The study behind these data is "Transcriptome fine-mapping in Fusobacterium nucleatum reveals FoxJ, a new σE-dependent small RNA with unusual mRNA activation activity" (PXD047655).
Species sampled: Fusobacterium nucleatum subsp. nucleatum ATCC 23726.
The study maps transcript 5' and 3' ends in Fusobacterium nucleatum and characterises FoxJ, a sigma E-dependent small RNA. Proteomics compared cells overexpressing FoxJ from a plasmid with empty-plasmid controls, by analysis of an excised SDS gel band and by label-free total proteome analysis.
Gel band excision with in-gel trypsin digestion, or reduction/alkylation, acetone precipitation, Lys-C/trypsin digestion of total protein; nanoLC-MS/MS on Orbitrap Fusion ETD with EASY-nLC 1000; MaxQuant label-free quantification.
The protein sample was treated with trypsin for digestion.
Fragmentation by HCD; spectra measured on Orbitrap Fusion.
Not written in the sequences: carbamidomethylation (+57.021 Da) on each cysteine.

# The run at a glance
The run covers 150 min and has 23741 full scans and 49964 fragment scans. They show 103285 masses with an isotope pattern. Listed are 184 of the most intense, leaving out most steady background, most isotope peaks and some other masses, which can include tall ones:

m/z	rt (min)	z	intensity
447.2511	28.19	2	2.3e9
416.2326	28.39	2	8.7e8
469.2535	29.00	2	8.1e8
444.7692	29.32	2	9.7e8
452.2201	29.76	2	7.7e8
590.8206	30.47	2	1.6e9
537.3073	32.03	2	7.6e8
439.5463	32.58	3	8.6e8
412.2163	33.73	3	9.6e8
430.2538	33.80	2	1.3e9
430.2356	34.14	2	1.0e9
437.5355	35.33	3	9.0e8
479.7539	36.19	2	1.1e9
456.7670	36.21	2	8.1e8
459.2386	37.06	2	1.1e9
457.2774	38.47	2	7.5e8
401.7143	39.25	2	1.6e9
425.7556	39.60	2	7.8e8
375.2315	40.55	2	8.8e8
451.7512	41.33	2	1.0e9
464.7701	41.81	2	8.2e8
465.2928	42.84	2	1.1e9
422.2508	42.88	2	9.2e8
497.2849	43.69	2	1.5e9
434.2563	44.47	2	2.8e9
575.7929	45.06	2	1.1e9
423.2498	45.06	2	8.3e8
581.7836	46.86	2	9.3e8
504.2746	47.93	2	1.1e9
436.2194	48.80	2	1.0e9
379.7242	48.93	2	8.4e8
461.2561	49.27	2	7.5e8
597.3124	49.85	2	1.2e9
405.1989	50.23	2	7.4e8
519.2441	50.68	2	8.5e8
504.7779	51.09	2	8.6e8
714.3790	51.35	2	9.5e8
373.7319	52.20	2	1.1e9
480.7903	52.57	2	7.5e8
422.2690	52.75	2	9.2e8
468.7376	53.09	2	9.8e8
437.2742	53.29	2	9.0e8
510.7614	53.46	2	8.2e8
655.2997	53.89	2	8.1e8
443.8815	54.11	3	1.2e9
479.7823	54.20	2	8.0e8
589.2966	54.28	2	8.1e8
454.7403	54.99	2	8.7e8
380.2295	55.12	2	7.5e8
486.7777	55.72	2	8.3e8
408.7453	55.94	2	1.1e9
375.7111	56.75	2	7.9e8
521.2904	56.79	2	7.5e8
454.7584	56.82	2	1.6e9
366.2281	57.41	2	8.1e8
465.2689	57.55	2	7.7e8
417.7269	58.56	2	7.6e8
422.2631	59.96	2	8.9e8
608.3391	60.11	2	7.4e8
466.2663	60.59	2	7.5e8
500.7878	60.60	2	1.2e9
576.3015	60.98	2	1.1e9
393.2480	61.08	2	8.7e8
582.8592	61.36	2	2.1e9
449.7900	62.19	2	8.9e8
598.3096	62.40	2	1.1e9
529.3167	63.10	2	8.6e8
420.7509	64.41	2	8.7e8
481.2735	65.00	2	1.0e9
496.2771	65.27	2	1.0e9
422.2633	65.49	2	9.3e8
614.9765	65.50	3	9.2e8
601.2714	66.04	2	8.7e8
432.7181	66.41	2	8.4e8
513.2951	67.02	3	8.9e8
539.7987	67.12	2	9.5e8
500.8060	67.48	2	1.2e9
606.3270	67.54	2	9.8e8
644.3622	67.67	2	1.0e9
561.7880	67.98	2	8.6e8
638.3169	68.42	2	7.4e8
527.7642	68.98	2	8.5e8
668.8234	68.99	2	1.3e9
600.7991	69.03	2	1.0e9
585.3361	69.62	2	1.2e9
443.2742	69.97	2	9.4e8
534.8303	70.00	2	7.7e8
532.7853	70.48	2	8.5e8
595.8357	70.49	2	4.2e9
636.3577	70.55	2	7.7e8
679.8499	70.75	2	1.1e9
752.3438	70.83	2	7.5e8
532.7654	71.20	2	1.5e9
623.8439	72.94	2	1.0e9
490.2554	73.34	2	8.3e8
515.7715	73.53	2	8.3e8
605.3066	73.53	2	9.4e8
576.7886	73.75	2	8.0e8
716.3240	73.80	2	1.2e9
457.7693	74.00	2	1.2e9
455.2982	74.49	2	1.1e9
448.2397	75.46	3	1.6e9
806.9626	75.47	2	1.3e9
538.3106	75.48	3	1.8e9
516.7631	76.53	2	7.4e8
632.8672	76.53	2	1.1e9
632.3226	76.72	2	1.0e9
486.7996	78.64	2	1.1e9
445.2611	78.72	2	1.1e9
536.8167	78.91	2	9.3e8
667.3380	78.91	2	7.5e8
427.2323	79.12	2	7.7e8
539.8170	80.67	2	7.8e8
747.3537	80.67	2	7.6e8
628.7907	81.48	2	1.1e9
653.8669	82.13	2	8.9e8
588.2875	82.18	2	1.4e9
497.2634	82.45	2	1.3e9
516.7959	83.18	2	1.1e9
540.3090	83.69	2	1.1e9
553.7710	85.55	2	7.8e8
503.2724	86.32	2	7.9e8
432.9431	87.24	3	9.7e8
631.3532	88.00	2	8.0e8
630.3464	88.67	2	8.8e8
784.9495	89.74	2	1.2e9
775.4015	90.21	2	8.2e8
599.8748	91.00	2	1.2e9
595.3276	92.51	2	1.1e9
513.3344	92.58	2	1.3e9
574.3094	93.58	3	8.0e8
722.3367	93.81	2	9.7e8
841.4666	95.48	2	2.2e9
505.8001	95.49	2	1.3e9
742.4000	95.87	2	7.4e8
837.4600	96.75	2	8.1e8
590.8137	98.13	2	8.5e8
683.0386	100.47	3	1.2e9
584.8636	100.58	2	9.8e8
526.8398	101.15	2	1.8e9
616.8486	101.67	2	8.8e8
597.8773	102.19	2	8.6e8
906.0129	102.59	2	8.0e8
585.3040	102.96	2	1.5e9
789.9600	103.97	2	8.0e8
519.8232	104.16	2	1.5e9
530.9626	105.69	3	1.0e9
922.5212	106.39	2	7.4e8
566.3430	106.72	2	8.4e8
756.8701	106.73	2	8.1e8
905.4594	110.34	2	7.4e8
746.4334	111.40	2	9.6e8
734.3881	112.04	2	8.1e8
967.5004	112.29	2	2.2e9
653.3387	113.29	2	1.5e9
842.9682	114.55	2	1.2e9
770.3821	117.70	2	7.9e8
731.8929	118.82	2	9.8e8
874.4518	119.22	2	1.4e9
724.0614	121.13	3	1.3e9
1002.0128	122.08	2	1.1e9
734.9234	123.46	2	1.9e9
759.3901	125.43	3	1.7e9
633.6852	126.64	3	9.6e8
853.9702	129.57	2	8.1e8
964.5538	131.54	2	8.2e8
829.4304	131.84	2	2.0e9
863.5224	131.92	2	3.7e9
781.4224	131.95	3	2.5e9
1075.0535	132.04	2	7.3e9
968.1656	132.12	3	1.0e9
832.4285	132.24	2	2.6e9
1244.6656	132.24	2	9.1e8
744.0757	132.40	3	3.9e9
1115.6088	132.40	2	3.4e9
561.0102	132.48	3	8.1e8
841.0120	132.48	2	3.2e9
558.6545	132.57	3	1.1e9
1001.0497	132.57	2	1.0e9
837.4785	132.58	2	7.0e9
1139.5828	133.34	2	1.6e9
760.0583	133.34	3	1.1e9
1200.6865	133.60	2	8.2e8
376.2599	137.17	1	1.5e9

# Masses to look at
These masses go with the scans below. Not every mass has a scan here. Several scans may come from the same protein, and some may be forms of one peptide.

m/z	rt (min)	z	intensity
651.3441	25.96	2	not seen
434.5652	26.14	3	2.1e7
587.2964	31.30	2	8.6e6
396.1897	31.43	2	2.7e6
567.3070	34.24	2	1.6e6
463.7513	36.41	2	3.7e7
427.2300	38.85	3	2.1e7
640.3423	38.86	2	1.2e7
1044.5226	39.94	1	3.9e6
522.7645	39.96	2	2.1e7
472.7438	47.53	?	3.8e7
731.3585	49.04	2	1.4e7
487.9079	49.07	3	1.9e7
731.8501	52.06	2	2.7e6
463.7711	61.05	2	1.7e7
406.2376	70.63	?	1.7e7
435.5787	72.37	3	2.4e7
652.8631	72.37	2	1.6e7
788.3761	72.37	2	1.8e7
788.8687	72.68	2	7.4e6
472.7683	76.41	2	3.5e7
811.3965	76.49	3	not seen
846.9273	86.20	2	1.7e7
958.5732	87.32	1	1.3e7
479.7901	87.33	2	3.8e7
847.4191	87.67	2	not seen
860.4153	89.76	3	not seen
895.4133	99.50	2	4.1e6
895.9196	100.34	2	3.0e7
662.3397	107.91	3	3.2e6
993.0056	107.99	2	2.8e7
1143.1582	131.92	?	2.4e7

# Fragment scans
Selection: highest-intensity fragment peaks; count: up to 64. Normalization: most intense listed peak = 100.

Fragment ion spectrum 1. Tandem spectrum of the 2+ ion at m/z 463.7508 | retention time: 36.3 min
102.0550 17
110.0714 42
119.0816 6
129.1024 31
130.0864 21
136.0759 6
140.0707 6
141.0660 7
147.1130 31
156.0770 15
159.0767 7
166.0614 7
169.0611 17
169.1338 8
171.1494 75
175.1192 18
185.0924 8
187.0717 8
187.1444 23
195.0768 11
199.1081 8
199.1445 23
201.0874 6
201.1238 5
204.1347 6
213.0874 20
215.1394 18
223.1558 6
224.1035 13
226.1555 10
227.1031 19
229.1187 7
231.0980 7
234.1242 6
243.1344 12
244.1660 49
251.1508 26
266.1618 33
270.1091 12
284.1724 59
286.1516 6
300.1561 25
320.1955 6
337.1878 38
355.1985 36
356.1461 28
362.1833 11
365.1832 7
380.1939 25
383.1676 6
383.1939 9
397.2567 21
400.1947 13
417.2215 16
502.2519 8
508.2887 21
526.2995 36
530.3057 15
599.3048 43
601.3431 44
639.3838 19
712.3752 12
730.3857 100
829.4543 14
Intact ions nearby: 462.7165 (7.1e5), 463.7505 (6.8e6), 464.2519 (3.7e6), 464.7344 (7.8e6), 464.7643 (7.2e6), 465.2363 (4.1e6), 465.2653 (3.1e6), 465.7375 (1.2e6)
Identified fragments: 147.1130: y1+, 284.1724: y2+, 397.2567: y3+, 526.2995: y4+, 639.3838: y5+, 320.1955: y5++, 187.0717: b2+, 129.1024: y1-H2O+, 130.0864: y1-NH3+, 266.1618: y2-H2O+, 508.2887: y4-H2O+, 169.0611: b2-H2O+, 270.1091: b3-H2O+, 383.1939: b4-H2O+, 102.0550: a1+, 159.0767: a2+, 362.1833: int EIH-H2O, 380.1939: int EIH, 110.0714: imm(H)
Ranking:
- EGTLEIHK 99%
Protein: Serine protease (FN1950, Q8R6D6)

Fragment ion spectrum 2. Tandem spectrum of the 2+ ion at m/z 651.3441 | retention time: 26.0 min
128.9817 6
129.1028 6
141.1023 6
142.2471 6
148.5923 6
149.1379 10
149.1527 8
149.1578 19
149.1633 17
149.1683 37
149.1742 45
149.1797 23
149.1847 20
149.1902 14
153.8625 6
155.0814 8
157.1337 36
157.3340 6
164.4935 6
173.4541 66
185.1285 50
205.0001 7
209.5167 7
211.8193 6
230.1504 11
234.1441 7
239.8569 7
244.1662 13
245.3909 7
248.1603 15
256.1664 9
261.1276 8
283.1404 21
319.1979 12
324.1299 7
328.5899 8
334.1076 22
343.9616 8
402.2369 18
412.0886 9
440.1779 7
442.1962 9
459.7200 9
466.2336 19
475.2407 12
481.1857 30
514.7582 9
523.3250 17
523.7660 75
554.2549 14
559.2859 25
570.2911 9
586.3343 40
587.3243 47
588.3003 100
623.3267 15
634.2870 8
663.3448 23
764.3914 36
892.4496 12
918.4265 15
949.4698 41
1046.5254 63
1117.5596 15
Identified fragments: 663.3448: y6+, 764.3914: y7+, 892.4496: y8+, 949.4698: y9+, 475.2407: y9++, 1046.5254: y10+, 523.7660: y10++, 1117.5596: y11+, 559.2859: y11++, 185.1285: b2+, 256.1664: b3+, 129.1028: y1-H2O+, 466.2336: y9-H2O++, 514.7582: y10-H2O++, 157.1337: a2+, 283.1404: int PGQ
Ranking:
- AIAPGQTSSEGRK 99%
Protein: Serine protease (FN1950, Q8R6D6)

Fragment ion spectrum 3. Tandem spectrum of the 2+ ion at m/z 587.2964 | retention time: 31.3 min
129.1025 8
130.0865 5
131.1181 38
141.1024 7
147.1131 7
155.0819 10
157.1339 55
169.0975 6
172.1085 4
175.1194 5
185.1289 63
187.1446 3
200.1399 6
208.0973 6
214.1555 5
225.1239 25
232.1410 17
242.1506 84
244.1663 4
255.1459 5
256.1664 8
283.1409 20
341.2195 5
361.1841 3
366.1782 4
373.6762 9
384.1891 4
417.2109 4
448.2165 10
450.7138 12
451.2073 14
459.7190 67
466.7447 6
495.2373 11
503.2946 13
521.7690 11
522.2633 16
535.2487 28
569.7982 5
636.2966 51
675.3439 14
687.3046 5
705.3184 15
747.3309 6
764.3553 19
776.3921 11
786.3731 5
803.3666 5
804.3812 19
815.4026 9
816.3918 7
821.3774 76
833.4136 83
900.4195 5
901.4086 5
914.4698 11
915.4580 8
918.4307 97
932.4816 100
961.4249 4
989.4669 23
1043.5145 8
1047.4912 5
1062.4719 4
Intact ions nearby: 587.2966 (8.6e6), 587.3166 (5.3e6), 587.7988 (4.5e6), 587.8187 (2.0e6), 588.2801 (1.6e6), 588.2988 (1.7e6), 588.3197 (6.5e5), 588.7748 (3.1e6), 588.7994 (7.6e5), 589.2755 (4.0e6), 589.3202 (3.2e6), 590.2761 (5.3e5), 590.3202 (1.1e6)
Relative to scan 2, this peptide measures about 128.10 Da lighter. Recurring here: scan 2's b2+ and b3+. Shifted by that mass: scan 2's y6+ to 535.2487 (y5+ here), y7+ to 636.2966 (y6+ here), y8+ to 764.3553 (y7+ here), y9+ to 821.3774 (y8+ here), y10+ to 918.4307 (y9+ here).
Identified fragments: 175.1194: y1+, 232.1410: y2+, 361.1841: y3+, 448.2165: y4+, 535.2487: y5+, 636.2966: y6+, 764.3553: y7+, 821.3774: y8+, 918.4307: y9+, 459.7190: y9++, 989.4669: y10+, 495.2373: y10++, 185.1289: b2+, 256.1664: b3+, 747.3309: y7-NH3+, 373.6762: y7-H2O++, 803.3666: y8-H2O+, 900.4195: y9-H2O+, 901.4086: y9-NH3+, 450.7138: y9-H2O++, 451.2073: y9-NH3++, 157.1339: a2+, 141.1024: int AP-CO, 155.0819: int PG, 169.0975: int AP, 283.1409: int PGQ, 384.1891: int PGQT
Ranking:
- AIAPGQTSSEGR 99%
Protein: Serine protease (FN1950, Q8R6D6)

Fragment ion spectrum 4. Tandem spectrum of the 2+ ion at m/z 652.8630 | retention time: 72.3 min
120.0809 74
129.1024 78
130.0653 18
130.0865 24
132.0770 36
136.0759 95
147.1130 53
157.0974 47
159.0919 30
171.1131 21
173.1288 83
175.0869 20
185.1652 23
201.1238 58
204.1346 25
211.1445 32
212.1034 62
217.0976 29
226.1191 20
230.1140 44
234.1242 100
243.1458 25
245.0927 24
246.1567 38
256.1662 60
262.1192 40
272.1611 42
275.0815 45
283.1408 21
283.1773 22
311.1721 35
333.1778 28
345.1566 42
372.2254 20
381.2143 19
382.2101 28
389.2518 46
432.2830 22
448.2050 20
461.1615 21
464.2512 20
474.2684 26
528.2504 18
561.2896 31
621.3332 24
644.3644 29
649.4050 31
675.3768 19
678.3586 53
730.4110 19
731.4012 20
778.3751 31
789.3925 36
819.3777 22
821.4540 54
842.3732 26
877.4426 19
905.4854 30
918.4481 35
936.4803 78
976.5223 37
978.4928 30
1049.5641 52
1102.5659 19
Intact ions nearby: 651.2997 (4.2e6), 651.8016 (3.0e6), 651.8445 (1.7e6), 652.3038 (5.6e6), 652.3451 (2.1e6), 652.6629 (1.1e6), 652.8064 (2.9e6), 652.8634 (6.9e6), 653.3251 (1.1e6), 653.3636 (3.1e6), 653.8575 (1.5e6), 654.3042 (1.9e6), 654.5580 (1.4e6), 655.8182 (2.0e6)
Identified fragments: 147.1130: y1+, 389.2518: y3+, 649.4050: y5+, 821.4540: y7+, 936.4803: y8+, 1049.5641: y9+, 157.0974: b2+, 256.1662: b3+, 130.0865: y1-NH3+, 372.2254: y3-NH3+, 129.1024: a2+, 120.0809: imm(F)
Ranking:
- VGVLDGDFINKK 99%
Protein: Serine protease (FN1950, Q8R6D6)
Probably co-isolated: GATVAVQGFGNVGK, charge 2, m/z 652.85; its peaks: 204.1346: y2+, 230.1140: b3+, 474.2684: y5+, 621.3332: y6+, 678.3586: y7+, 905.4854: y9+, 976.5223: y10+

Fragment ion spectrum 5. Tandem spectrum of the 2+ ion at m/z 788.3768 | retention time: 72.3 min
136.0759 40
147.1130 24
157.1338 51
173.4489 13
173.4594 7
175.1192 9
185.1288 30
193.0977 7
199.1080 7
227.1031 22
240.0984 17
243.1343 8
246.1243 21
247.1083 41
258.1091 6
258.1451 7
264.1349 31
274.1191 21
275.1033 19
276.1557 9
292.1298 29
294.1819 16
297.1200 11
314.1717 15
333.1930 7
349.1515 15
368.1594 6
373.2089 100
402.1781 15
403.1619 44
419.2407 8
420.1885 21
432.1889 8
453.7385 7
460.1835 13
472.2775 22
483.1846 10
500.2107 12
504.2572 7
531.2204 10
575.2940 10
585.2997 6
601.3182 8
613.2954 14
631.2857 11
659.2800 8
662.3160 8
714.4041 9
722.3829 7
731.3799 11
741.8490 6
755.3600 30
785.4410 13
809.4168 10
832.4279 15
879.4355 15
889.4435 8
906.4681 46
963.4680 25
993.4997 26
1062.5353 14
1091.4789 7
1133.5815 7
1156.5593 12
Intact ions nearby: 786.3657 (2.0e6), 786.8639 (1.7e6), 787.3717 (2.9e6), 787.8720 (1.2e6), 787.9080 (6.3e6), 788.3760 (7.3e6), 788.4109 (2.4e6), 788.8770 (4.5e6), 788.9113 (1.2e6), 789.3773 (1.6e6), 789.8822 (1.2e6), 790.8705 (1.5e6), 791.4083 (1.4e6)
Identified fragments: 147.1130: y1+, 294.1819: y2+, 722.3829: y6+, 809.4168: y7+, 906.4681: y8+, 453.7385: y8++, 993.4997: y9+, 1156.5593: y10+, 292.1298: b2+, 420.1885: b3+, 889.4435: y8-NH3+, 274.1191: b2-H2O+, 275.1033: b2-NH3+, 402.1781: b3-H2O+, 403.1619: b3-NH3+, 264.1349: a2+, 500.2107: int PSSNN, 613.2954: int PSSNNI, 136.0759: imm(Y)
Ranking:
- QYQYSPSSNNIFK 99%
Protein: Serine protease (FN1950, Q8R6D6)
Probably co-isolated: AIEQGYQALEVPEK, charge 2, m/z 787.91; its peaks: 185.1288: b2+, 276.1557: y2+, 314.1717: b3+, 373.2089: y3+, 472.2775: y4+, 601.3182: y5+, 662.3160: b6+, 714.4041: y6+, 785.4410: y7+, 1133.5815: y10+

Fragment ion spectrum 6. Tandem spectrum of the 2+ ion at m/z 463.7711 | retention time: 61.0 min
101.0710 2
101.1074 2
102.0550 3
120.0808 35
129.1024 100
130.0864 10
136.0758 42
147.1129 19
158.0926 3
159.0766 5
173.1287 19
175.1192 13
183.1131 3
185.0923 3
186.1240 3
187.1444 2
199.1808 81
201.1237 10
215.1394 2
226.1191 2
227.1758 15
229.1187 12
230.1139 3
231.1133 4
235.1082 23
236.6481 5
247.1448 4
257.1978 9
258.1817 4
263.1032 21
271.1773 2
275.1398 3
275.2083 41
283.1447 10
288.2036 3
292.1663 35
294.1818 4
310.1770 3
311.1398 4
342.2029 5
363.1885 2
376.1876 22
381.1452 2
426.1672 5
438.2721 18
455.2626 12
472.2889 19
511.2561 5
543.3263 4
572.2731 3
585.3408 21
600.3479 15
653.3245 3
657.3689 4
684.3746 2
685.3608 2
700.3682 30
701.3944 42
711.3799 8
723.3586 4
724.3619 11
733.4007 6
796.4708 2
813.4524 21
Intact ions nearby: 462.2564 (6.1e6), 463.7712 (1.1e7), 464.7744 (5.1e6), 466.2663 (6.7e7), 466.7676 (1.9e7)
Identified fragments: 147.1129: y1+, 275.2083: y2+, 438.2721: y3+, 585.3408: y4+, 700.3682: y5+, 813.4524: y6+, 227.1758: b2+, 342.2029: b3+, 129.1024: y1-H2O+, 130.0864: y1-NH3+, 257.1978: y2-H2O+, 258.1817: y2-NH3+, 199.1808: a2+, 455.2626: p-NH3++, 201.1237: int LD-CO, 229.1187: int LD, 235.1082: int DF-CO, 263.1032: int DF, 283.1447: int FY-CO, 292.1663: int YK, 311.1398: int FY, 376.1876: int LDF, 426.1672: int DFY, 101.1074: imm(K), 120.0808: imm(F), 136.0758: imm(Y)
Ranking:
- ILDFYKK 98%
Protein: Serine protease (FN1950, Q8R6D6)

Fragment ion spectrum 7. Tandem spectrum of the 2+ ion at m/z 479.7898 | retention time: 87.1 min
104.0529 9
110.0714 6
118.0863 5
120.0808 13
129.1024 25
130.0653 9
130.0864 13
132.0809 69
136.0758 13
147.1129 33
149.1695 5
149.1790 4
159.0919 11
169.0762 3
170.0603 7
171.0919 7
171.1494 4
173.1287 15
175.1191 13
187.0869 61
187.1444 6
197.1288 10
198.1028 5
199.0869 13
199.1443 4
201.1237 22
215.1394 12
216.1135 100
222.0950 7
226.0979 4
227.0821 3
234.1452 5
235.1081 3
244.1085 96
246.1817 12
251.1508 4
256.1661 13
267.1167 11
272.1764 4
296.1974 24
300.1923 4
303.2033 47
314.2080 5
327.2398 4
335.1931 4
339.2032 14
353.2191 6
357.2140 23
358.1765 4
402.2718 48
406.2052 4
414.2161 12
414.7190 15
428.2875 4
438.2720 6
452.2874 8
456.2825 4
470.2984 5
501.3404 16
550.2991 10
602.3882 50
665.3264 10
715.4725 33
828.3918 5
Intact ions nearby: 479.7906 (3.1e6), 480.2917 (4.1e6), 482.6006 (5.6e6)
Identified fragments: 147.1129: y1+, 246.1817: y2+, 303.2033: y3+, 402.2718: y4+, 501.3404: y5+, 602.3882: y6+, 715.4725: y7+, 244.1085: b2+, 129.1024: y1-H2O+, 130.0864: y1-NH3+, 226.0979: b2-H2O+, 216.1135: a2+, 171.1494: int VV-CO, 173.1287: int TV-CO, 187.1444: int IT-CO, 197.1288: int IT-H2O, 199.1443: int VV, 201.1237: int TV, 215.1394: int IT, 256.1661: int VVG, 296.1974: int ITV-H2O, 300.1923: int TVV, 314.2080: int ITV, 357.2140: int TVVG, 159.0919: imm(W)
Ranking:
- GWITVVGVK 99%
Protein: Serine protease (FN1950, Q8R6D6)

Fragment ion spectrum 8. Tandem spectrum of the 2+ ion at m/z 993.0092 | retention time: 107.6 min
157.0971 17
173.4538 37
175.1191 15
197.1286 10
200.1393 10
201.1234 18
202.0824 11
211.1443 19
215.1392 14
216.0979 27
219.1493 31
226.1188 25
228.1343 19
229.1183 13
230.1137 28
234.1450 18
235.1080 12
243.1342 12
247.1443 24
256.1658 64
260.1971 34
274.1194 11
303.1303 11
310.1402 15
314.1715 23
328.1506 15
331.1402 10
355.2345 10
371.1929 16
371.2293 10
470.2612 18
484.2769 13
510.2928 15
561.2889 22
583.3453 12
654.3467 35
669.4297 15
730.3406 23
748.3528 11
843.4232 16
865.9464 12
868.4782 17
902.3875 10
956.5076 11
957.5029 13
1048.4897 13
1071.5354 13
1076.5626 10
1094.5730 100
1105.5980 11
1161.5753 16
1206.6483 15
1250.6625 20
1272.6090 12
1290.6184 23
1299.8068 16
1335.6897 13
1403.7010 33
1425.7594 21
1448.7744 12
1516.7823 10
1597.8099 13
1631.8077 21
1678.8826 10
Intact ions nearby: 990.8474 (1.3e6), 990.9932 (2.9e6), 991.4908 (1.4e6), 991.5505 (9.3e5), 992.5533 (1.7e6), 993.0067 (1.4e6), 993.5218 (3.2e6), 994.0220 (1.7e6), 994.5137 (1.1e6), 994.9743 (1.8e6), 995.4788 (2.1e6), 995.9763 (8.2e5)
Identified fragments: 234.1450: y2+, 510.2928: y4+, 654.3467: y6+, 868.4782: y8+, 1094.5730: y10+, 1250.6625: y12+, 247.1443: b2+, 1076.5626: y10-H2O+, 219.1493: a2+, 303.1303: int SQS, 310.1402: int PET-H2O, 328.1506: int PET, 331.1402: int SWG
Ranking:
- VFSQSWGVPETIGSYISK 90%
Protein: Serine protease (FN1950, Q8R6D6)

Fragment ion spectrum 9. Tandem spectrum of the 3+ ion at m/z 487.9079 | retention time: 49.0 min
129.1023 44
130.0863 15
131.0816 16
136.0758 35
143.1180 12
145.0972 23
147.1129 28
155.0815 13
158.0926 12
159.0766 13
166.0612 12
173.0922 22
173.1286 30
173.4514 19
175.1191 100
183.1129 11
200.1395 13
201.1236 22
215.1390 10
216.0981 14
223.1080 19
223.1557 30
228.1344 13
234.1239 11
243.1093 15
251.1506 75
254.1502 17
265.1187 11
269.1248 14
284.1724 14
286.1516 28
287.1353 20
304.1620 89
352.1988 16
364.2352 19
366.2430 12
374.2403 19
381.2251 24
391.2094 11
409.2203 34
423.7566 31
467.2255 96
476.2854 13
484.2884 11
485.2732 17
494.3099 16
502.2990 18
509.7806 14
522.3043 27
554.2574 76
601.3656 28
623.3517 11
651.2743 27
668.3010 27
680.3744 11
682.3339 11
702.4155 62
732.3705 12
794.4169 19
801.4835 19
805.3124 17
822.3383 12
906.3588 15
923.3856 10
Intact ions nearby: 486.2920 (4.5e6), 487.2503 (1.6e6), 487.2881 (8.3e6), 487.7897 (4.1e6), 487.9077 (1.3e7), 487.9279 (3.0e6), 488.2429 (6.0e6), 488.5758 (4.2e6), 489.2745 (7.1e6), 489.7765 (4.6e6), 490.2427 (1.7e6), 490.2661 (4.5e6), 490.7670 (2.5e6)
Identified fragments: 175.1191: y1+, 304.1620: y2+, 467.2255: y3+, 554.2574: y4+, 668.3010: y5+, 159.0766: b2+, 409.2203: b4+, 522.3043: b5+, 623.3517: b6+, 680.3744: b7+, 794.4169: b8+, 158.0926: y1-NH3+, 286.1516: y2-H2O+, 287.1353: y2-NH3+, 651.2743: y5-NH3+, 822.3383: y7-NH3+, 923.3856: y8-NH3+, 254.1502: b3-H2O+, 391.2094: b4-H2O+, 131.0816: a2+, 381.2251: a4+, 494.3099: a5+, 215.1390: int TL, 223.1557: int LH-CO, 251.1506: int LH, 352.1988: int TLH, 364.2352: int LHL, 136.0758: imm(Y)
Ranking:
- GTLHLTGNNSYER 99%
Protein: Serine protease (FN1950, Q8R6D6)

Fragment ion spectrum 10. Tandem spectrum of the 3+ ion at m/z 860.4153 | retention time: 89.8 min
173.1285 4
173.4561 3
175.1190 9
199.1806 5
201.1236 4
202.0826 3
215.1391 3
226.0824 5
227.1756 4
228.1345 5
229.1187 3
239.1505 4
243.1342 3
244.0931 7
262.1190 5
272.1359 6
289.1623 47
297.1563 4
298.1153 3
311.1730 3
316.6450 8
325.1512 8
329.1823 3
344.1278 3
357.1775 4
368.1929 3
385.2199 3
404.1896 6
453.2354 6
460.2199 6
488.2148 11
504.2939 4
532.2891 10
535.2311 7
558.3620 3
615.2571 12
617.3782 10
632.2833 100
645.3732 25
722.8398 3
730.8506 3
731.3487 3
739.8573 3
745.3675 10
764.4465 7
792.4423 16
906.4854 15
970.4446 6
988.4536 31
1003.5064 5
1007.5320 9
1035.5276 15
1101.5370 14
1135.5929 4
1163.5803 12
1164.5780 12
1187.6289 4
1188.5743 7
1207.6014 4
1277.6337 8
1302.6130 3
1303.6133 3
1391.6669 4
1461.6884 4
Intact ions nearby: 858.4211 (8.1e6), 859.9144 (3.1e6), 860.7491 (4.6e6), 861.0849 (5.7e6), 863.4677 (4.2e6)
Identified fragments: 175.1190: y1+, 289.1623: y2+, 404.1896: y3+, 535.2311: y4+, 632.2833: y5+, 316.6450: y5++, 745.3675: y6+, 988.4536: y8+, 1101.5370: y9+, 1188.5743: y10+, 1302.6130: y11+, 385.2199: b3+, 532.2891: b4+, 645.3732: b5+, 792.4423: b6+, 906.4854: b7+, 1035.5276: b8+, 1163.5803: b9+, 1277.6337: b10+, 1391.6669: b11+, 739.8573: b12++, 272.1359: y2-NH3+, 615.2571: y5-NH3+, 970.4446: y8-H2O+, 239.1505: b2-NH3+, 368.1929: b3-NH3+, 1461.6884: b12-NH3+, 730.8506: b12-H2O++, 731.3487: b12-NH3++, 504.2939: a4+, 617.3782: a5+, 764.4465: a6+, 1007.5320: a8+, 1135.5929: a9+, 173.1285: int SI-CO, 201.1236: int SI, 202.0826: int NS, 215.1391: int IE-CO, 226.0824: int NE-H2O, 228.1345: int NI, 243.1342: int IE, 244.0931: int NE, 262.1190: int FN, 344.1278: int PMD, 357.1775: int IEN, 1164.5780: b9+ isotope, 1303.6133: y11+ isotope
Ranking:
- VREFIFNEQNNSIENIPMDNR 99%
Protein: Serine protease (FN1950, Q8R6D6)

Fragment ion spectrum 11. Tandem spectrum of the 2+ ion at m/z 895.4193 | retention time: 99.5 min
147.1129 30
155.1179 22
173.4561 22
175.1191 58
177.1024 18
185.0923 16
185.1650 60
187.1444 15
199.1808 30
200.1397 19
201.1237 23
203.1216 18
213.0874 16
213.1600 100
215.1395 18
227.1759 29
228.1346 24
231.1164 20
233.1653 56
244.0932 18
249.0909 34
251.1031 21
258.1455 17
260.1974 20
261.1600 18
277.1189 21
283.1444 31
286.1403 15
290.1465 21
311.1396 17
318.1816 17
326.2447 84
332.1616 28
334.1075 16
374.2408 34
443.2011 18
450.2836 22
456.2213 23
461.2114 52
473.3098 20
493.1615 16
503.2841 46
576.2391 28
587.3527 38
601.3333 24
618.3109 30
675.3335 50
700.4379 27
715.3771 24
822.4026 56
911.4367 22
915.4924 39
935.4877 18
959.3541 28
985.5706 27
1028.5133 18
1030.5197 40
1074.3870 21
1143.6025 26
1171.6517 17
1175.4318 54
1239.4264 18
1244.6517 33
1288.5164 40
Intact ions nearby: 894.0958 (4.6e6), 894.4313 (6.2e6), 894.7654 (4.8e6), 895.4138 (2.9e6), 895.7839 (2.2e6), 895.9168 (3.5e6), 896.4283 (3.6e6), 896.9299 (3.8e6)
Identified fragments: 147.1129: y1+, 503.2841: y5+, 618.3109: y6+, 675.3335: y7+, 822.4026: y8+, 935.4877: y9+, 258.1455: y2-H2O+, 332.1616: b3-H2O+
Ranking:
- VSYFENDIFGDGGLEK 90%
Protein: Serine protease (FN1950, Q8R6D6)

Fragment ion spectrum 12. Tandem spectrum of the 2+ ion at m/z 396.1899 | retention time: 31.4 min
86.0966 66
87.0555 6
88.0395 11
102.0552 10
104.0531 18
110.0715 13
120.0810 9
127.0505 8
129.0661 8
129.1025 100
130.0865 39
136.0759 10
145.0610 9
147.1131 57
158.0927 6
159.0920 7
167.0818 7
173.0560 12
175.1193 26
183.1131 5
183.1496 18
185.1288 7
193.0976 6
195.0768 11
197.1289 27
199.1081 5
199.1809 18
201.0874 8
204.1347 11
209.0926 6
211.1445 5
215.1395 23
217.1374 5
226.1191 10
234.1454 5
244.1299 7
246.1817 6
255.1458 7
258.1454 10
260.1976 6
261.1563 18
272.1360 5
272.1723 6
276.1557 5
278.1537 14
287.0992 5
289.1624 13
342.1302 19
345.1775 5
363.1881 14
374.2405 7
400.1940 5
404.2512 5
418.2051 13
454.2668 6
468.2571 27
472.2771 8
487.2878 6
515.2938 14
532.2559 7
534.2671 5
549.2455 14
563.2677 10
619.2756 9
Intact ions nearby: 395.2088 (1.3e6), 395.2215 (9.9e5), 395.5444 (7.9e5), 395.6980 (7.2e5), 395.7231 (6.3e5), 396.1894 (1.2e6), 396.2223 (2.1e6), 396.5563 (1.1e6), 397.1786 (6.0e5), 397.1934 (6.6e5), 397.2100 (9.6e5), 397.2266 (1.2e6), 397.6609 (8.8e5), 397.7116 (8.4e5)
Identified fragments: 147.1131: y1+, 261.1563: y2+, 374.2405: y3+, 173.0560: b2+, 287.0992: b3+, 129.1025: y1-H2O+, 130.0865: y1-NH3+, 244.1299: y2-NH3+, 88.0395: a1+, 145.0610: a2+, 86.0966: imm(L/I), 87.0555: imm(N), 104.0531: imm(M)
Ranking:
- DGNMLNK 95%
Protein: Serine protease (FN1950, Q8R6D6)

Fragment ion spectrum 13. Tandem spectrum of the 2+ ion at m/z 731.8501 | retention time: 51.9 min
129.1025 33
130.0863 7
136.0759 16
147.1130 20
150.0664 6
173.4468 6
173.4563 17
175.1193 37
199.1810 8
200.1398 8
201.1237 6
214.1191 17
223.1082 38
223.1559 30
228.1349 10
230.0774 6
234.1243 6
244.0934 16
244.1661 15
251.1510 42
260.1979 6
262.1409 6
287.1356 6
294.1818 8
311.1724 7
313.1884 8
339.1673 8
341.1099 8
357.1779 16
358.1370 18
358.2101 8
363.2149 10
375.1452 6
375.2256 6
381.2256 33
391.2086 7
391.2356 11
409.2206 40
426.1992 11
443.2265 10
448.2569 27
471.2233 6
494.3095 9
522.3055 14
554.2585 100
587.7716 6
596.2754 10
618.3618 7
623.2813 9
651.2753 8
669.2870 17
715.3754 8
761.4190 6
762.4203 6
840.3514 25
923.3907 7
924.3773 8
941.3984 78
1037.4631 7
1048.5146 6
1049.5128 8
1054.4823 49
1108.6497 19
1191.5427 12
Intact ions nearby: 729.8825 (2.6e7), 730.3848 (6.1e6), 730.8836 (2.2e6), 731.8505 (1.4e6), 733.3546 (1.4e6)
Relative to scan 9, this peptide measures about 0.98 Da heavier. Recurring here: that scan's b4+, b5+, y1+ and y4+. Moved by the same mass: scan 9's y5+ to 669.2870.
Identified fragments: 175.1193: y1+, 554.2585: y4+, 669.2870: y5+, 840.3514: y7+, 941.3984: y8+, 1054.4823: y9+, 1191.5427: y10+, 596.2754: y10++, 409.2206: b4+, 522.3055: b5+, 287.1356: y2-NH3+, 651.2753: y5-H2O+, 923.3907: y8-H2O+, 924.3773: y8-NH3+, 1037.4631: y9-NH3+, 391.2086: b4-H2O+, 244.1661: a3+, 381.2256: a4+, 494.3095: a5+, 223.1559: int LH-CO, 230.0774: int NN(deam), 251.1510: int LH, 136.0759: imm(Y)
Ranking:
- GTLHLTGNN(deam)SYER 98%
Protein: Serine protease (FN1950, Q8R6D6)

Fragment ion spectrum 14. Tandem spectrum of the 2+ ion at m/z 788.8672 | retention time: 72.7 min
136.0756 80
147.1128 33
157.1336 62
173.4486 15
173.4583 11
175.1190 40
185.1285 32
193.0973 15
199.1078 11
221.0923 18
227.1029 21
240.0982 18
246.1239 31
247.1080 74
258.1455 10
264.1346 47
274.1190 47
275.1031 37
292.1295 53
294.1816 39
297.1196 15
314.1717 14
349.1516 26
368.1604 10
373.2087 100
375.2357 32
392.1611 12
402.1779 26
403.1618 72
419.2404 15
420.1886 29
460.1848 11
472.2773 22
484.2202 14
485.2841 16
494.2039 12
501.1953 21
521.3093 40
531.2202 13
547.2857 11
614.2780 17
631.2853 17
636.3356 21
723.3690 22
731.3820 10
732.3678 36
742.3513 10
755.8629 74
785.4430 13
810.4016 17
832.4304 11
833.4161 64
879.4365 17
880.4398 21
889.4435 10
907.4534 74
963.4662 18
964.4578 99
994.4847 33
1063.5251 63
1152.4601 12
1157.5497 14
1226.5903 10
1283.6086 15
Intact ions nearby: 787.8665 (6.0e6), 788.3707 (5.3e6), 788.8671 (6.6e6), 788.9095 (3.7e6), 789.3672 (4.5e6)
Compared with scan 5, the neutral mass is about 0.98 Da heavier. Recurring here: scan 5's b2+, b3+, y1+ and y2+. Shifted by that mass: that scan's y6+ to 723.3690, y7+ to 810.4016, y8+ to 907.4534, y9+ to 994.4847, y10+ to 1157.5497.
Identified fragments: 147.1128: y1+, 294.1816: y2+, 521.3093: y4+, 636.3356: y5+, 723.3690: y6+, 810.4016: y7+, 907.4534: y8+, 994.4847: y9+, 1157.5497: y10+, 292.1295: b2+, 420.1886: b3+, 889.4435: y8-H2O+, 274.1190: b2-H2O+, 275.1031: b2-NH3+, 402.1779: b3-H2O+, 403.1618: b3-NH3+, 1152.4601: b10-H2O+, 264.1346: a2+, 501.1953: int PSSN(deam)N, 614.2780: int PSSN(deam)NI, 136.0756: imm(Y)
Ranking:
- QYQYSPSSN(deam)NIFK 95%
Protein: Serine protease (FN1950, Q8R6D6)

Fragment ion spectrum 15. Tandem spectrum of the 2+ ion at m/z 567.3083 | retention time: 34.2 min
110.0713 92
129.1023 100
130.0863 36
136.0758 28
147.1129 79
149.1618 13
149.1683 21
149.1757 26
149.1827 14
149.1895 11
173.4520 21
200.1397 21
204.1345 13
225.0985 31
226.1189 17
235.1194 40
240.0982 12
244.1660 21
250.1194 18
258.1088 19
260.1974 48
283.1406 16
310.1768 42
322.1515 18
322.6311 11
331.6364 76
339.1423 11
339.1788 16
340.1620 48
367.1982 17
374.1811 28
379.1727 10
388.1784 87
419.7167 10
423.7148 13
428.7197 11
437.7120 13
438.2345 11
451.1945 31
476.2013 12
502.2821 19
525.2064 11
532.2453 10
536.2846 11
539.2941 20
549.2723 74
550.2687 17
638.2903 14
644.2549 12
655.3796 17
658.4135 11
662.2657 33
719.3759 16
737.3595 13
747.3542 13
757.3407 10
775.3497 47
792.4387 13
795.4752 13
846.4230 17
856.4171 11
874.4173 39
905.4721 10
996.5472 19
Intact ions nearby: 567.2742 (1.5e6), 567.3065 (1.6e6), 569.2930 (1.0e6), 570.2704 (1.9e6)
Identified fragments: 147.1129: y1+, 260.1974: y2+, 658.4135: y6+, 795.4752: y7+, 996.5472: y9+, 225.0985: b2+, 339.1423: b3+, 476.2013: b4+, 662.2657: b6+, 331.6364: b6++, 775.3497: b7+, 388.1784: b7++, 874.4173: b8+, 437.7120: b8++, 129.1023: y1-H2O+, 130.0863: y1-NH3+, 258.1088: b5-H2O++, 644.2549: b6-H2O+, 322.6311: b6-H2O++, 757.3407: b7-H2O+, 379.1727: b7-H2O++, 747.3542: a7+, 846.4230: a8+, 110.0713: imm(H)
Ranking:
- HSNHGELVLK 99%
Protein: Serine protease (FN1950, Q8R6D6)

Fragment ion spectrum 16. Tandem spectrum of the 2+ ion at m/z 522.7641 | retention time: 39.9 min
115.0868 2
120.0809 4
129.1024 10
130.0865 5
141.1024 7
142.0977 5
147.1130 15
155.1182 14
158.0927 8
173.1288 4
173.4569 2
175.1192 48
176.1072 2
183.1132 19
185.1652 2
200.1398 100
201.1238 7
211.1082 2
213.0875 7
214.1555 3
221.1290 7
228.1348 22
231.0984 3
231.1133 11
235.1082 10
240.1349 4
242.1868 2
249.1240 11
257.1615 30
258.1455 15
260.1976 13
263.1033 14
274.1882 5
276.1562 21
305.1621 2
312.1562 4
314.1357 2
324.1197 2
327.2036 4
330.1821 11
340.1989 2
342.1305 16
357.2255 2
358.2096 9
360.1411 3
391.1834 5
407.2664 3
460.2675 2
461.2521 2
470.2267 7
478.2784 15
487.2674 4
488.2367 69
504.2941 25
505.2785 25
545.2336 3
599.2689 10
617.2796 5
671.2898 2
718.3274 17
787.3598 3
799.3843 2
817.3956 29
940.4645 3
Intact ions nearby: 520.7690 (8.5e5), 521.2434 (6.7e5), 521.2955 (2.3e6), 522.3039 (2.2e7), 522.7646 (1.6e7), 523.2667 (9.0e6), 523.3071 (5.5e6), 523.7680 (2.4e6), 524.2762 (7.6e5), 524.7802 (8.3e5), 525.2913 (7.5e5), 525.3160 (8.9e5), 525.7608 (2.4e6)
Identified fragments: 147.1130: y1+, 276.1562: y2+, 391.1834: y3+, 488.2367: y4+, 617.2796: y5+, 718.3274: y6+, 817.3956: y7+, 228.1348: b2+, 327.2036: b3+, 129.1024: y1-H2O+, 130.0865: y1-NH3+, 258.1455: y2-H2O+, 470.2267: y4-H2O+, 599.2689: y5-H2O+, 799.3843: y7-H2O+, 211.1082: b2-NH3+, 200.1398: a2+, 173.1288: int VT-CO, 183.1132: int VT-H2O, 201.1238: int VT, 213.0875: int PD, 231.0984: int TE, 324.1197: int EPD-H2O, 342.1305: int EPD
Ranking:
- NIVTEPDEK 99%
Protein: Serine protease (FN1950, Q8R6D6)

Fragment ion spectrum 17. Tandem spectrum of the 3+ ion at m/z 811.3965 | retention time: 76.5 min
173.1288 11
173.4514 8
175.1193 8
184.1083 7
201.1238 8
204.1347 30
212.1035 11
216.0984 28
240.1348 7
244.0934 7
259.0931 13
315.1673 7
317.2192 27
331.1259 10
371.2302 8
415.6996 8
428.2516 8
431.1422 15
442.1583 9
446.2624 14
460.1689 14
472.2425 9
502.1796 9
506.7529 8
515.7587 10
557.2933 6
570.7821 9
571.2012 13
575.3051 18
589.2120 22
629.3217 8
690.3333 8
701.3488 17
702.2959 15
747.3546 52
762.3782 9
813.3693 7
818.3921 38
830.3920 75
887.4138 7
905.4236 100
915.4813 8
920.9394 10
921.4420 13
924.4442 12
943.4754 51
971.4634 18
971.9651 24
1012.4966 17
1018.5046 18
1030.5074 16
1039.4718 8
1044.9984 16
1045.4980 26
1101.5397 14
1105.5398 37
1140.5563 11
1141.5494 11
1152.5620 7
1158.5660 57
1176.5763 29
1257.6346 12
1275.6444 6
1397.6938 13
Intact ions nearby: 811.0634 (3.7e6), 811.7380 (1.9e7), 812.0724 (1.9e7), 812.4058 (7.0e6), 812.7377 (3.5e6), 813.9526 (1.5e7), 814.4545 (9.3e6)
Identified fragments: 175.1193: y1+, 924.4442: y7+, 1039.4718: y8+, 1152.5620: y9+, 762.3782: y12++, 920.9394: y15++, 971.4634: y16++, 1044.9984: y17++, 1101.5397: y18++, 212.1035: b2-H2O+, 921.4420: y15++ isotope, 971.9651: y16++ isotope, 1045.4980: y17++ isotope
Ranking:
- QTLFTTTDRTNIDENETYIR with an M+1 precursor 90%
Protein: Serine protease (FN1950, Q8R6D6)

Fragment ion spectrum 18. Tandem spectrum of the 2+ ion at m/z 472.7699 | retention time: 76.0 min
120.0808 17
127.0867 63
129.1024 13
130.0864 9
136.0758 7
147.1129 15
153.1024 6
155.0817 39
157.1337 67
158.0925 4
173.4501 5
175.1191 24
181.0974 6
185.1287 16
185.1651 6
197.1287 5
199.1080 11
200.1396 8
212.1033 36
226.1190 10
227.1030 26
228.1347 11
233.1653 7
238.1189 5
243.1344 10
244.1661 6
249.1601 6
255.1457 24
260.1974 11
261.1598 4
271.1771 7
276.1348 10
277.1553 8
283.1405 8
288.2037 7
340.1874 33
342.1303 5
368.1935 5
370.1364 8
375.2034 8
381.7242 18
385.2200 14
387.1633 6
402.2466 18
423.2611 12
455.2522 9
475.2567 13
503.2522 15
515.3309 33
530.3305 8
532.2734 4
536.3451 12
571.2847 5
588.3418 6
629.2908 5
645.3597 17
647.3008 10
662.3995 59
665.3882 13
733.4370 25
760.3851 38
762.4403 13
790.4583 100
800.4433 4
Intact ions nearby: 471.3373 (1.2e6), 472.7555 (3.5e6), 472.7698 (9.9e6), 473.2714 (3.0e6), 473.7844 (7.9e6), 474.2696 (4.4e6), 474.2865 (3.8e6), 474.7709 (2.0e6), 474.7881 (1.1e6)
Identified fragments: 175.1191: y1+, 288.2037: y2+, 402.2466: y3+, 515.3309: y4+, 662.3995: y5+, 733.4370: y6+, 790.4583: y7+, 155.0817: b2+, 212.1033: b3+, 283.1405: b4+, 158.0925: y1-NH3+, 271.1771: y2-NH3+, 385.2200: y3-NH3+, 127.0867: a2+, 255.1457: a4+, 200.1396: int IN-CO, 226.1190: int PGA, 228.1347: int IN, 233.1653: int FI-CO, 261.1598: int FI, 276.1348: int GAF, 375.2034: int FIN, 120.0808: imm(F)
Ranking:
- GPGAFINIR 99%
Protein: Serine protease (FN1950, Q8R6D6)

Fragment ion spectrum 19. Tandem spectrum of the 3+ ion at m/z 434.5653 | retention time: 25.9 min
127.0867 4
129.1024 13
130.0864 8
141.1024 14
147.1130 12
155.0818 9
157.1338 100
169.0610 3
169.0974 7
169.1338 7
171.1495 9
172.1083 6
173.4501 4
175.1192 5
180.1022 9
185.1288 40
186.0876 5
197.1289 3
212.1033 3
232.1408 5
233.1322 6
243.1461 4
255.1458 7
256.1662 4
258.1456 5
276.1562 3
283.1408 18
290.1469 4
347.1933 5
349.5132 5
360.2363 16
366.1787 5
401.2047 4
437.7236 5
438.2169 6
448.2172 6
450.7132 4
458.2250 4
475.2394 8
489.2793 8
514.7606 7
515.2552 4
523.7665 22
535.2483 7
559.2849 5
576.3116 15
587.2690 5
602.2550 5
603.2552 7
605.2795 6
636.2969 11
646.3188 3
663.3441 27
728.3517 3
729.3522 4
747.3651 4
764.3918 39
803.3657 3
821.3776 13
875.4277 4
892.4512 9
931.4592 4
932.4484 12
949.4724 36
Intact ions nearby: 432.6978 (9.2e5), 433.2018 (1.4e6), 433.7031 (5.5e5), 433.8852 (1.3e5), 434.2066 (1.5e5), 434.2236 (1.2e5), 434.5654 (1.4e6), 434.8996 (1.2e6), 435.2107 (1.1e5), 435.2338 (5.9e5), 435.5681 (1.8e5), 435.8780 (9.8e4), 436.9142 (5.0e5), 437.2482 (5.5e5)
Same neutral mass as scan 2, in a different charge state and at about the same time. Recurring here: that scan's b3+, y6+, y7+, y8+, y9+, y9++, y10++ and y11++.
Identified fragments: 147.1130: y1+, 360.2363: y3+, 489.2793: y4+, 576.3116: y5+, 663.3441: y6+, 764.3918: y7+, 892.4512: y8+, 949.4724: y9+, 475.2394: y9++, 523.7665: y10++, 349.5132: y10+++, 559.2849: y11++, 185.1288: b2+, 256.1662: b3+, 129.1024: y1-H2O+, 130.0864: y1-NH3+, 172.1083: y3-NH3++, 646.3188: y6-NH3+, 747.3651: y7-NH3+, 875.4277: y8-NH3+, 437.7236: y8-H2O++, 438.2169: y8-NH3++, 931.4592: y9-H2O+, 932.4484: y9-NH3+, 514.7606: y10-H2O++, 515.2552: y10-NH3++, 157.1338: a2+, 127.0867: int PG-CO, 141.1024: int AP-CO, 155.0818: int PG, 169.0974: int AP, 186.0876: int GQ, 283.1408: int PGQ
Ranking:
- AIAPGQTSSEGRK 99%
Protein: Serine protease (FN1950, Q8R6D6)

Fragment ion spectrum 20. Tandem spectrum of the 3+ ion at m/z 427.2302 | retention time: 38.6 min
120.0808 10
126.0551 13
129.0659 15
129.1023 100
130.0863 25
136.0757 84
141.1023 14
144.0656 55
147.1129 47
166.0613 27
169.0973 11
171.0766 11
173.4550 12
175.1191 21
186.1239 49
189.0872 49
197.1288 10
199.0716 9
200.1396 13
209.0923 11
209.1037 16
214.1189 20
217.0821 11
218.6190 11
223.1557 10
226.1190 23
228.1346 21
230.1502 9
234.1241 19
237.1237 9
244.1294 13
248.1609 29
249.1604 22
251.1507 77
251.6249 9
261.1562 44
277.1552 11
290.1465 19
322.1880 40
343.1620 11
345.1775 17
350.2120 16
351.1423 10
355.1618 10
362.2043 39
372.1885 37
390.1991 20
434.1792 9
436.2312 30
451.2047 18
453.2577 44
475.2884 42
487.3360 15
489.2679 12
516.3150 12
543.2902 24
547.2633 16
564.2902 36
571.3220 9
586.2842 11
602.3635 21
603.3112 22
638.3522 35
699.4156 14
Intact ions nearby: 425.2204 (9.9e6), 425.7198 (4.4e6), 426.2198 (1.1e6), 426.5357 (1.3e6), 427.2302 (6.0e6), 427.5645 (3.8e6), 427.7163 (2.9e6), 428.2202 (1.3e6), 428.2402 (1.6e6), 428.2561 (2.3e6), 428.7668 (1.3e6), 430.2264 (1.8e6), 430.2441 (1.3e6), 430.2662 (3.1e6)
Identified fragments: 147.1129: y1+, 261.1562: y2+, 390.1991: y3+, 489.2679: y4+, 603.3112: y5+, 251.1507: b2+, 322.1880: b3+, 436.2312: b4+, 218.6190: b4++, 564.2902: b5+, 129.1023: y1-H2O+, 130.0863: y1-NH3+, 244.1294: y2-NH3+, 372.1885: y3-H2O+, 586.2842: y5-NH3+, 547.2633: b5-NH3+, 223.1557: a2+, 343.1620: int NVE, 451.2047: int HANQ
Ranking:
- IHANQINVENK 99%
Protein: Serine protease (FN1950, Q8R6D6)

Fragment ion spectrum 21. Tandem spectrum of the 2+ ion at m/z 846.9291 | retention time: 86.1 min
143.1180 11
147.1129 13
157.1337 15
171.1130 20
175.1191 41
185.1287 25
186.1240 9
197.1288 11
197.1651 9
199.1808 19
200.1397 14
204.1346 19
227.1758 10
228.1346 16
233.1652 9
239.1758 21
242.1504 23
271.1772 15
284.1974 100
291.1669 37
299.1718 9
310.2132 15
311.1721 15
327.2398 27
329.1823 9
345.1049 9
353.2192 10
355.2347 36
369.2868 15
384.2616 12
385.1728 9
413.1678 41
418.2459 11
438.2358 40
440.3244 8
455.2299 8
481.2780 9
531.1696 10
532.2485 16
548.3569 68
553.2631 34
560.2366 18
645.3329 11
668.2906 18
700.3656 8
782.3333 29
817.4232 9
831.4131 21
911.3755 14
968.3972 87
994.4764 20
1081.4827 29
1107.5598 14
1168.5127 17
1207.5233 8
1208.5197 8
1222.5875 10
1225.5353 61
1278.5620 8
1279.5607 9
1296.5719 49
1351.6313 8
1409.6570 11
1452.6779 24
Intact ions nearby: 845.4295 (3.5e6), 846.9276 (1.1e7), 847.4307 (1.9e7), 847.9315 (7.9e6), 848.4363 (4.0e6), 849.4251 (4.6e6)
Identified fragments: 147.1129: y1+, 204.1346: y2+, 291.1669: y3+, 438.2358: y4+, 553.2631: y5+, 668.2906: y6+, 782.3333: y7+, 911.3755: y8+, 968.3972: y9+, 1081.4827: y10+, 1168.5127: y11+, 1225.5353: y12+, 1296.5719: y13+, 1409.6570: y14+, 171.1130: b2+, 284.1974: b3+, 186.1240: y2-H2O+, 1207.5233: y12-H2O+, 1208.5197: y12-NH3+, 1278.5620: y13-H2O+, 143.1180: a2+, 157.1337: int IA-CO, 185.1287: int IA, 199.1808: int II-CO, 227.1758: int II, 242.1504: int IAG, 329.1823: int IAGS, 345.1049: int NDD, 355.2347: int GIIA, 1279.5607: y13-H2O+ isotope
Ranking:
- LGIIAGSIGENDDFSGK 99%
Protein: Serine protease (FN1950, Q8R6D6)
Probably co-isolated: KITEDLYWIGANDR, charge 2, m/z 847.43; its peaks: 175.1191: y1+, 532.2485: y5+, 645.3329: y6+, 831.4131: y7+, 994.4764: y8+, 1107.5598: y9+, 1222.5875: y10+, 1351.6313: y11+, 1452.6779: y12+

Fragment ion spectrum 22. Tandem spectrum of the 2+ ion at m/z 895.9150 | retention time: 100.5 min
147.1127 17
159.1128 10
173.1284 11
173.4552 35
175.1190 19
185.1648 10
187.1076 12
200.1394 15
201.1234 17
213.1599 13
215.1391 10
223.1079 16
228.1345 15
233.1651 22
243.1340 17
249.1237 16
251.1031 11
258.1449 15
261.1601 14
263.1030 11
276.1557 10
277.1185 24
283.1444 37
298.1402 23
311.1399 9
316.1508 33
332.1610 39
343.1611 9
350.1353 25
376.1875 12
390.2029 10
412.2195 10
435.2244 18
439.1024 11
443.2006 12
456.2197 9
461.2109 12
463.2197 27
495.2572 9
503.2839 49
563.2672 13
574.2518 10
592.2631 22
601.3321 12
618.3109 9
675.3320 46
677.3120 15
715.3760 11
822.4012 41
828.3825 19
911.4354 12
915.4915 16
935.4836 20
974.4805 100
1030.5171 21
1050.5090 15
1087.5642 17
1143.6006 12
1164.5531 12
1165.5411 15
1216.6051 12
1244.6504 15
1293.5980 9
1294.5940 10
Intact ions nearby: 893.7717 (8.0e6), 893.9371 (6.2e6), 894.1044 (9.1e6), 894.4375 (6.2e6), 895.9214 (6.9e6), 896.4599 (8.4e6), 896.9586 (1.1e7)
Identified fragments: 147.1127: y1+, 276.1557: y2+, 503.2839: y5+, 618.3109: y6+, 675.3320: y7+, 822.4012: y8+, 935.4836: y9+, 1050.5090: y10+, 1164.5531: y11+, 1293.5980: y12+, 187.1076: b2+, 258.1449: y2-H2O+, 332.1610: b3-H2O+, 159.1128: a2+, 228.1345: int GGL, 343.1611: int NDI, 376.1875: int DIF, 1294.5940: y12+ isotope
Ranking:
- VSYFENDIFGDGGLEK with an M+1 precursor 70%
- VSYFEN(deam)DIFGDGGLEK 15%
Protein: Serine protease (FN1950, Q8R6D6)

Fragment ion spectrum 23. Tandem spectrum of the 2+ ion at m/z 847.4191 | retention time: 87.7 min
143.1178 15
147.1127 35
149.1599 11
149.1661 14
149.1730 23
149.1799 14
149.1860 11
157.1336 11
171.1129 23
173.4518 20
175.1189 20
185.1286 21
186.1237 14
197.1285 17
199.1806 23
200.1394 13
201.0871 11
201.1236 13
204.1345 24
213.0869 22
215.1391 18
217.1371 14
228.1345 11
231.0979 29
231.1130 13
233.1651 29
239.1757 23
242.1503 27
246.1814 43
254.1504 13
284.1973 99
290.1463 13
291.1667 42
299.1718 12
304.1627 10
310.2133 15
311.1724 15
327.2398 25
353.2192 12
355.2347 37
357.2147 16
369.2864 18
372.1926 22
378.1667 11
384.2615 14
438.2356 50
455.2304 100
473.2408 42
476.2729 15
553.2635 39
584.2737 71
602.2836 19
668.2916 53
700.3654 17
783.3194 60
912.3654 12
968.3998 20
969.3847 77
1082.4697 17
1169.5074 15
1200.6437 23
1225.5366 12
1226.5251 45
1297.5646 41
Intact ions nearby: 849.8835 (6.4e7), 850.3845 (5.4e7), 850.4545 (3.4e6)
Compared with scan 21, this peptide measures about 0.98 Da heavier. The peaks in common include scan 21's b2+, b3+, y1+, y2+, y3+, y4+, y5+ and y6+. Moved by the same mass: that scan's y7+ to 783.3194, y8+ to 912.3654, y9+ to 969.3847, y10+ to 1082.4697, y11+ to 1169.5074.
Identified fragments: 147.1127: y1+, 204.1345: y2+, 291.1667: y3+, 438.2356: y4+, 553.2635: y5+, 668.2916: y6+, 783.3194: y7+, 912.3654: y8+, 969.3847: y9+, 1082.4697: y10+, 1169.5074: y11+, 1226.5251: y12+, 1297.5646: y13+, 171.1129: b2+, 284.1973: b3+, 186.1237: y2-H2O+, 143.1178: a2+, 242.1503: int IAG, 355.2347: int GIIA
Ranking:
- LGIIAGSIGEN(deam)DDFSGK 99%
Protein: Serine protease (FN1950, Q8R6D6)

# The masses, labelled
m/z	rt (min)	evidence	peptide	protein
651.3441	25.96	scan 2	AIAPGQTSSEGRK	Serine protease (Q8R6D6)
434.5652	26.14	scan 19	AIAPGQTSSEGRK	Serine protease (Q8R6D6)
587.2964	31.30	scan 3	AIAPGQTSSEGR	Serine protease (Q8R6D6)
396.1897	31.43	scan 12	DGNMLNK	Serine protease (Q8R6D6)
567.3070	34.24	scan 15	HSNHGELVLK	Serine protease (Q8R6D6)
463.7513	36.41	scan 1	EGTLEIHK	Serine protease (Q8R6D6)
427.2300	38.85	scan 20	IHANQINVENK	Serine protease (Q8R6D6)
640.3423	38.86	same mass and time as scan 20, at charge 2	IHANQINVENK	Serine protease (Q8R6D6)
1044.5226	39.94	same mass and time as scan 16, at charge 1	NIVTEPDEK	Serine protease (Q8R6D6)
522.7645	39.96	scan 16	NIVTEPDEK	Serine protease (Q8R6D6)
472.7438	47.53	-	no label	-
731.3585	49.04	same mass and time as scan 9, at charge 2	GTLHLTGNNSYER	Serine protease (Q8R6D6)
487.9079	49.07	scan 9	GTLHLTGNNSYER	Serine protease (Q8R6D6)
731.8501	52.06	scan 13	GTLHLTGNN(deam)SYER	Serine protease (Q8R6D6)
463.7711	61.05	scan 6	ILDFYKK	Serine protease (Q8R6D6)
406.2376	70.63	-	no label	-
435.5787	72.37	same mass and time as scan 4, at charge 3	VGVLDGDFINKK	Serine protease (Q8R6D6)
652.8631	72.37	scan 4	VGVLDGDFINKK	Serine protease (Q8R6D6)
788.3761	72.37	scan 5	QYQYSPSSNNIFK	Serine protease (Q8R6D6)
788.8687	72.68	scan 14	QYQYSPSSN(deam)NIFK	Serine protease (Q8R6D6)
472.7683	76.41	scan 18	GPGAFINIR	Serine protease (Q8R6D6)
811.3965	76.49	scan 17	QTLFTTTDRTNIDENETYIR with an M+1 precursor	Serine protease (Q8R6D6)
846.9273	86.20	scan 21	LGIIAGSIGENDDFSGK	Serine protease (Q8R6D6)
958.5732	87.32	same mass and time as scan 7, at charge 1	GWITVVGVK	Serine protease (Q8R6D6)
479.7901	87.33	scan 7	GWITVVGVK	Serine protease (Q8R6D6)
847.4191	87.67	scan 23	LGIIAGSIGEN(deam)DDFSGK	Serine protease (Q8R6D6)
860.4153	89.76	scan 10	VREFIFNEQNNSIENIPMDNR	Serine protease (Q8R6D6)
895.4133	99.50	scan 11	VSYFENDIFGDGGLEK	Serine protease (Q8R6D6)
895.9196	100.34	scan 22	VSYFENDIFGDGGLEK with an M+1 precursor (uncertain)	Serine protease (Q8R6D6)
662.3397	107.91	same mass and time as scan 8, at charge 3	VFSQSWGVPETIGSYISK	Serine protease (Q8R6D6)
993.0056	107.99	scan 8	VFSQSWGVPETIGSYISK	Serine protease (Q8R6D6)
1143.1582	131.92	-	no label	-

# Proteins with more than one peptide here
- Scans 1, 2, 3, 4, 5, 6, 7, 8, 9, 10, 11, 12, 13, 14, 15, 16, 17, 18, 19, 20, 21, 22 and 23: 18 peptides of Serine protease (FN1950, Q8R6D6). These scans cover residues 6-26, 35-46, 67-76, 84-100, 127-144, 152-171, 216-224, 227-233, 297-325, 339-347, 349-361, 369-384, 388-400 and 406-424 of its 930 residues.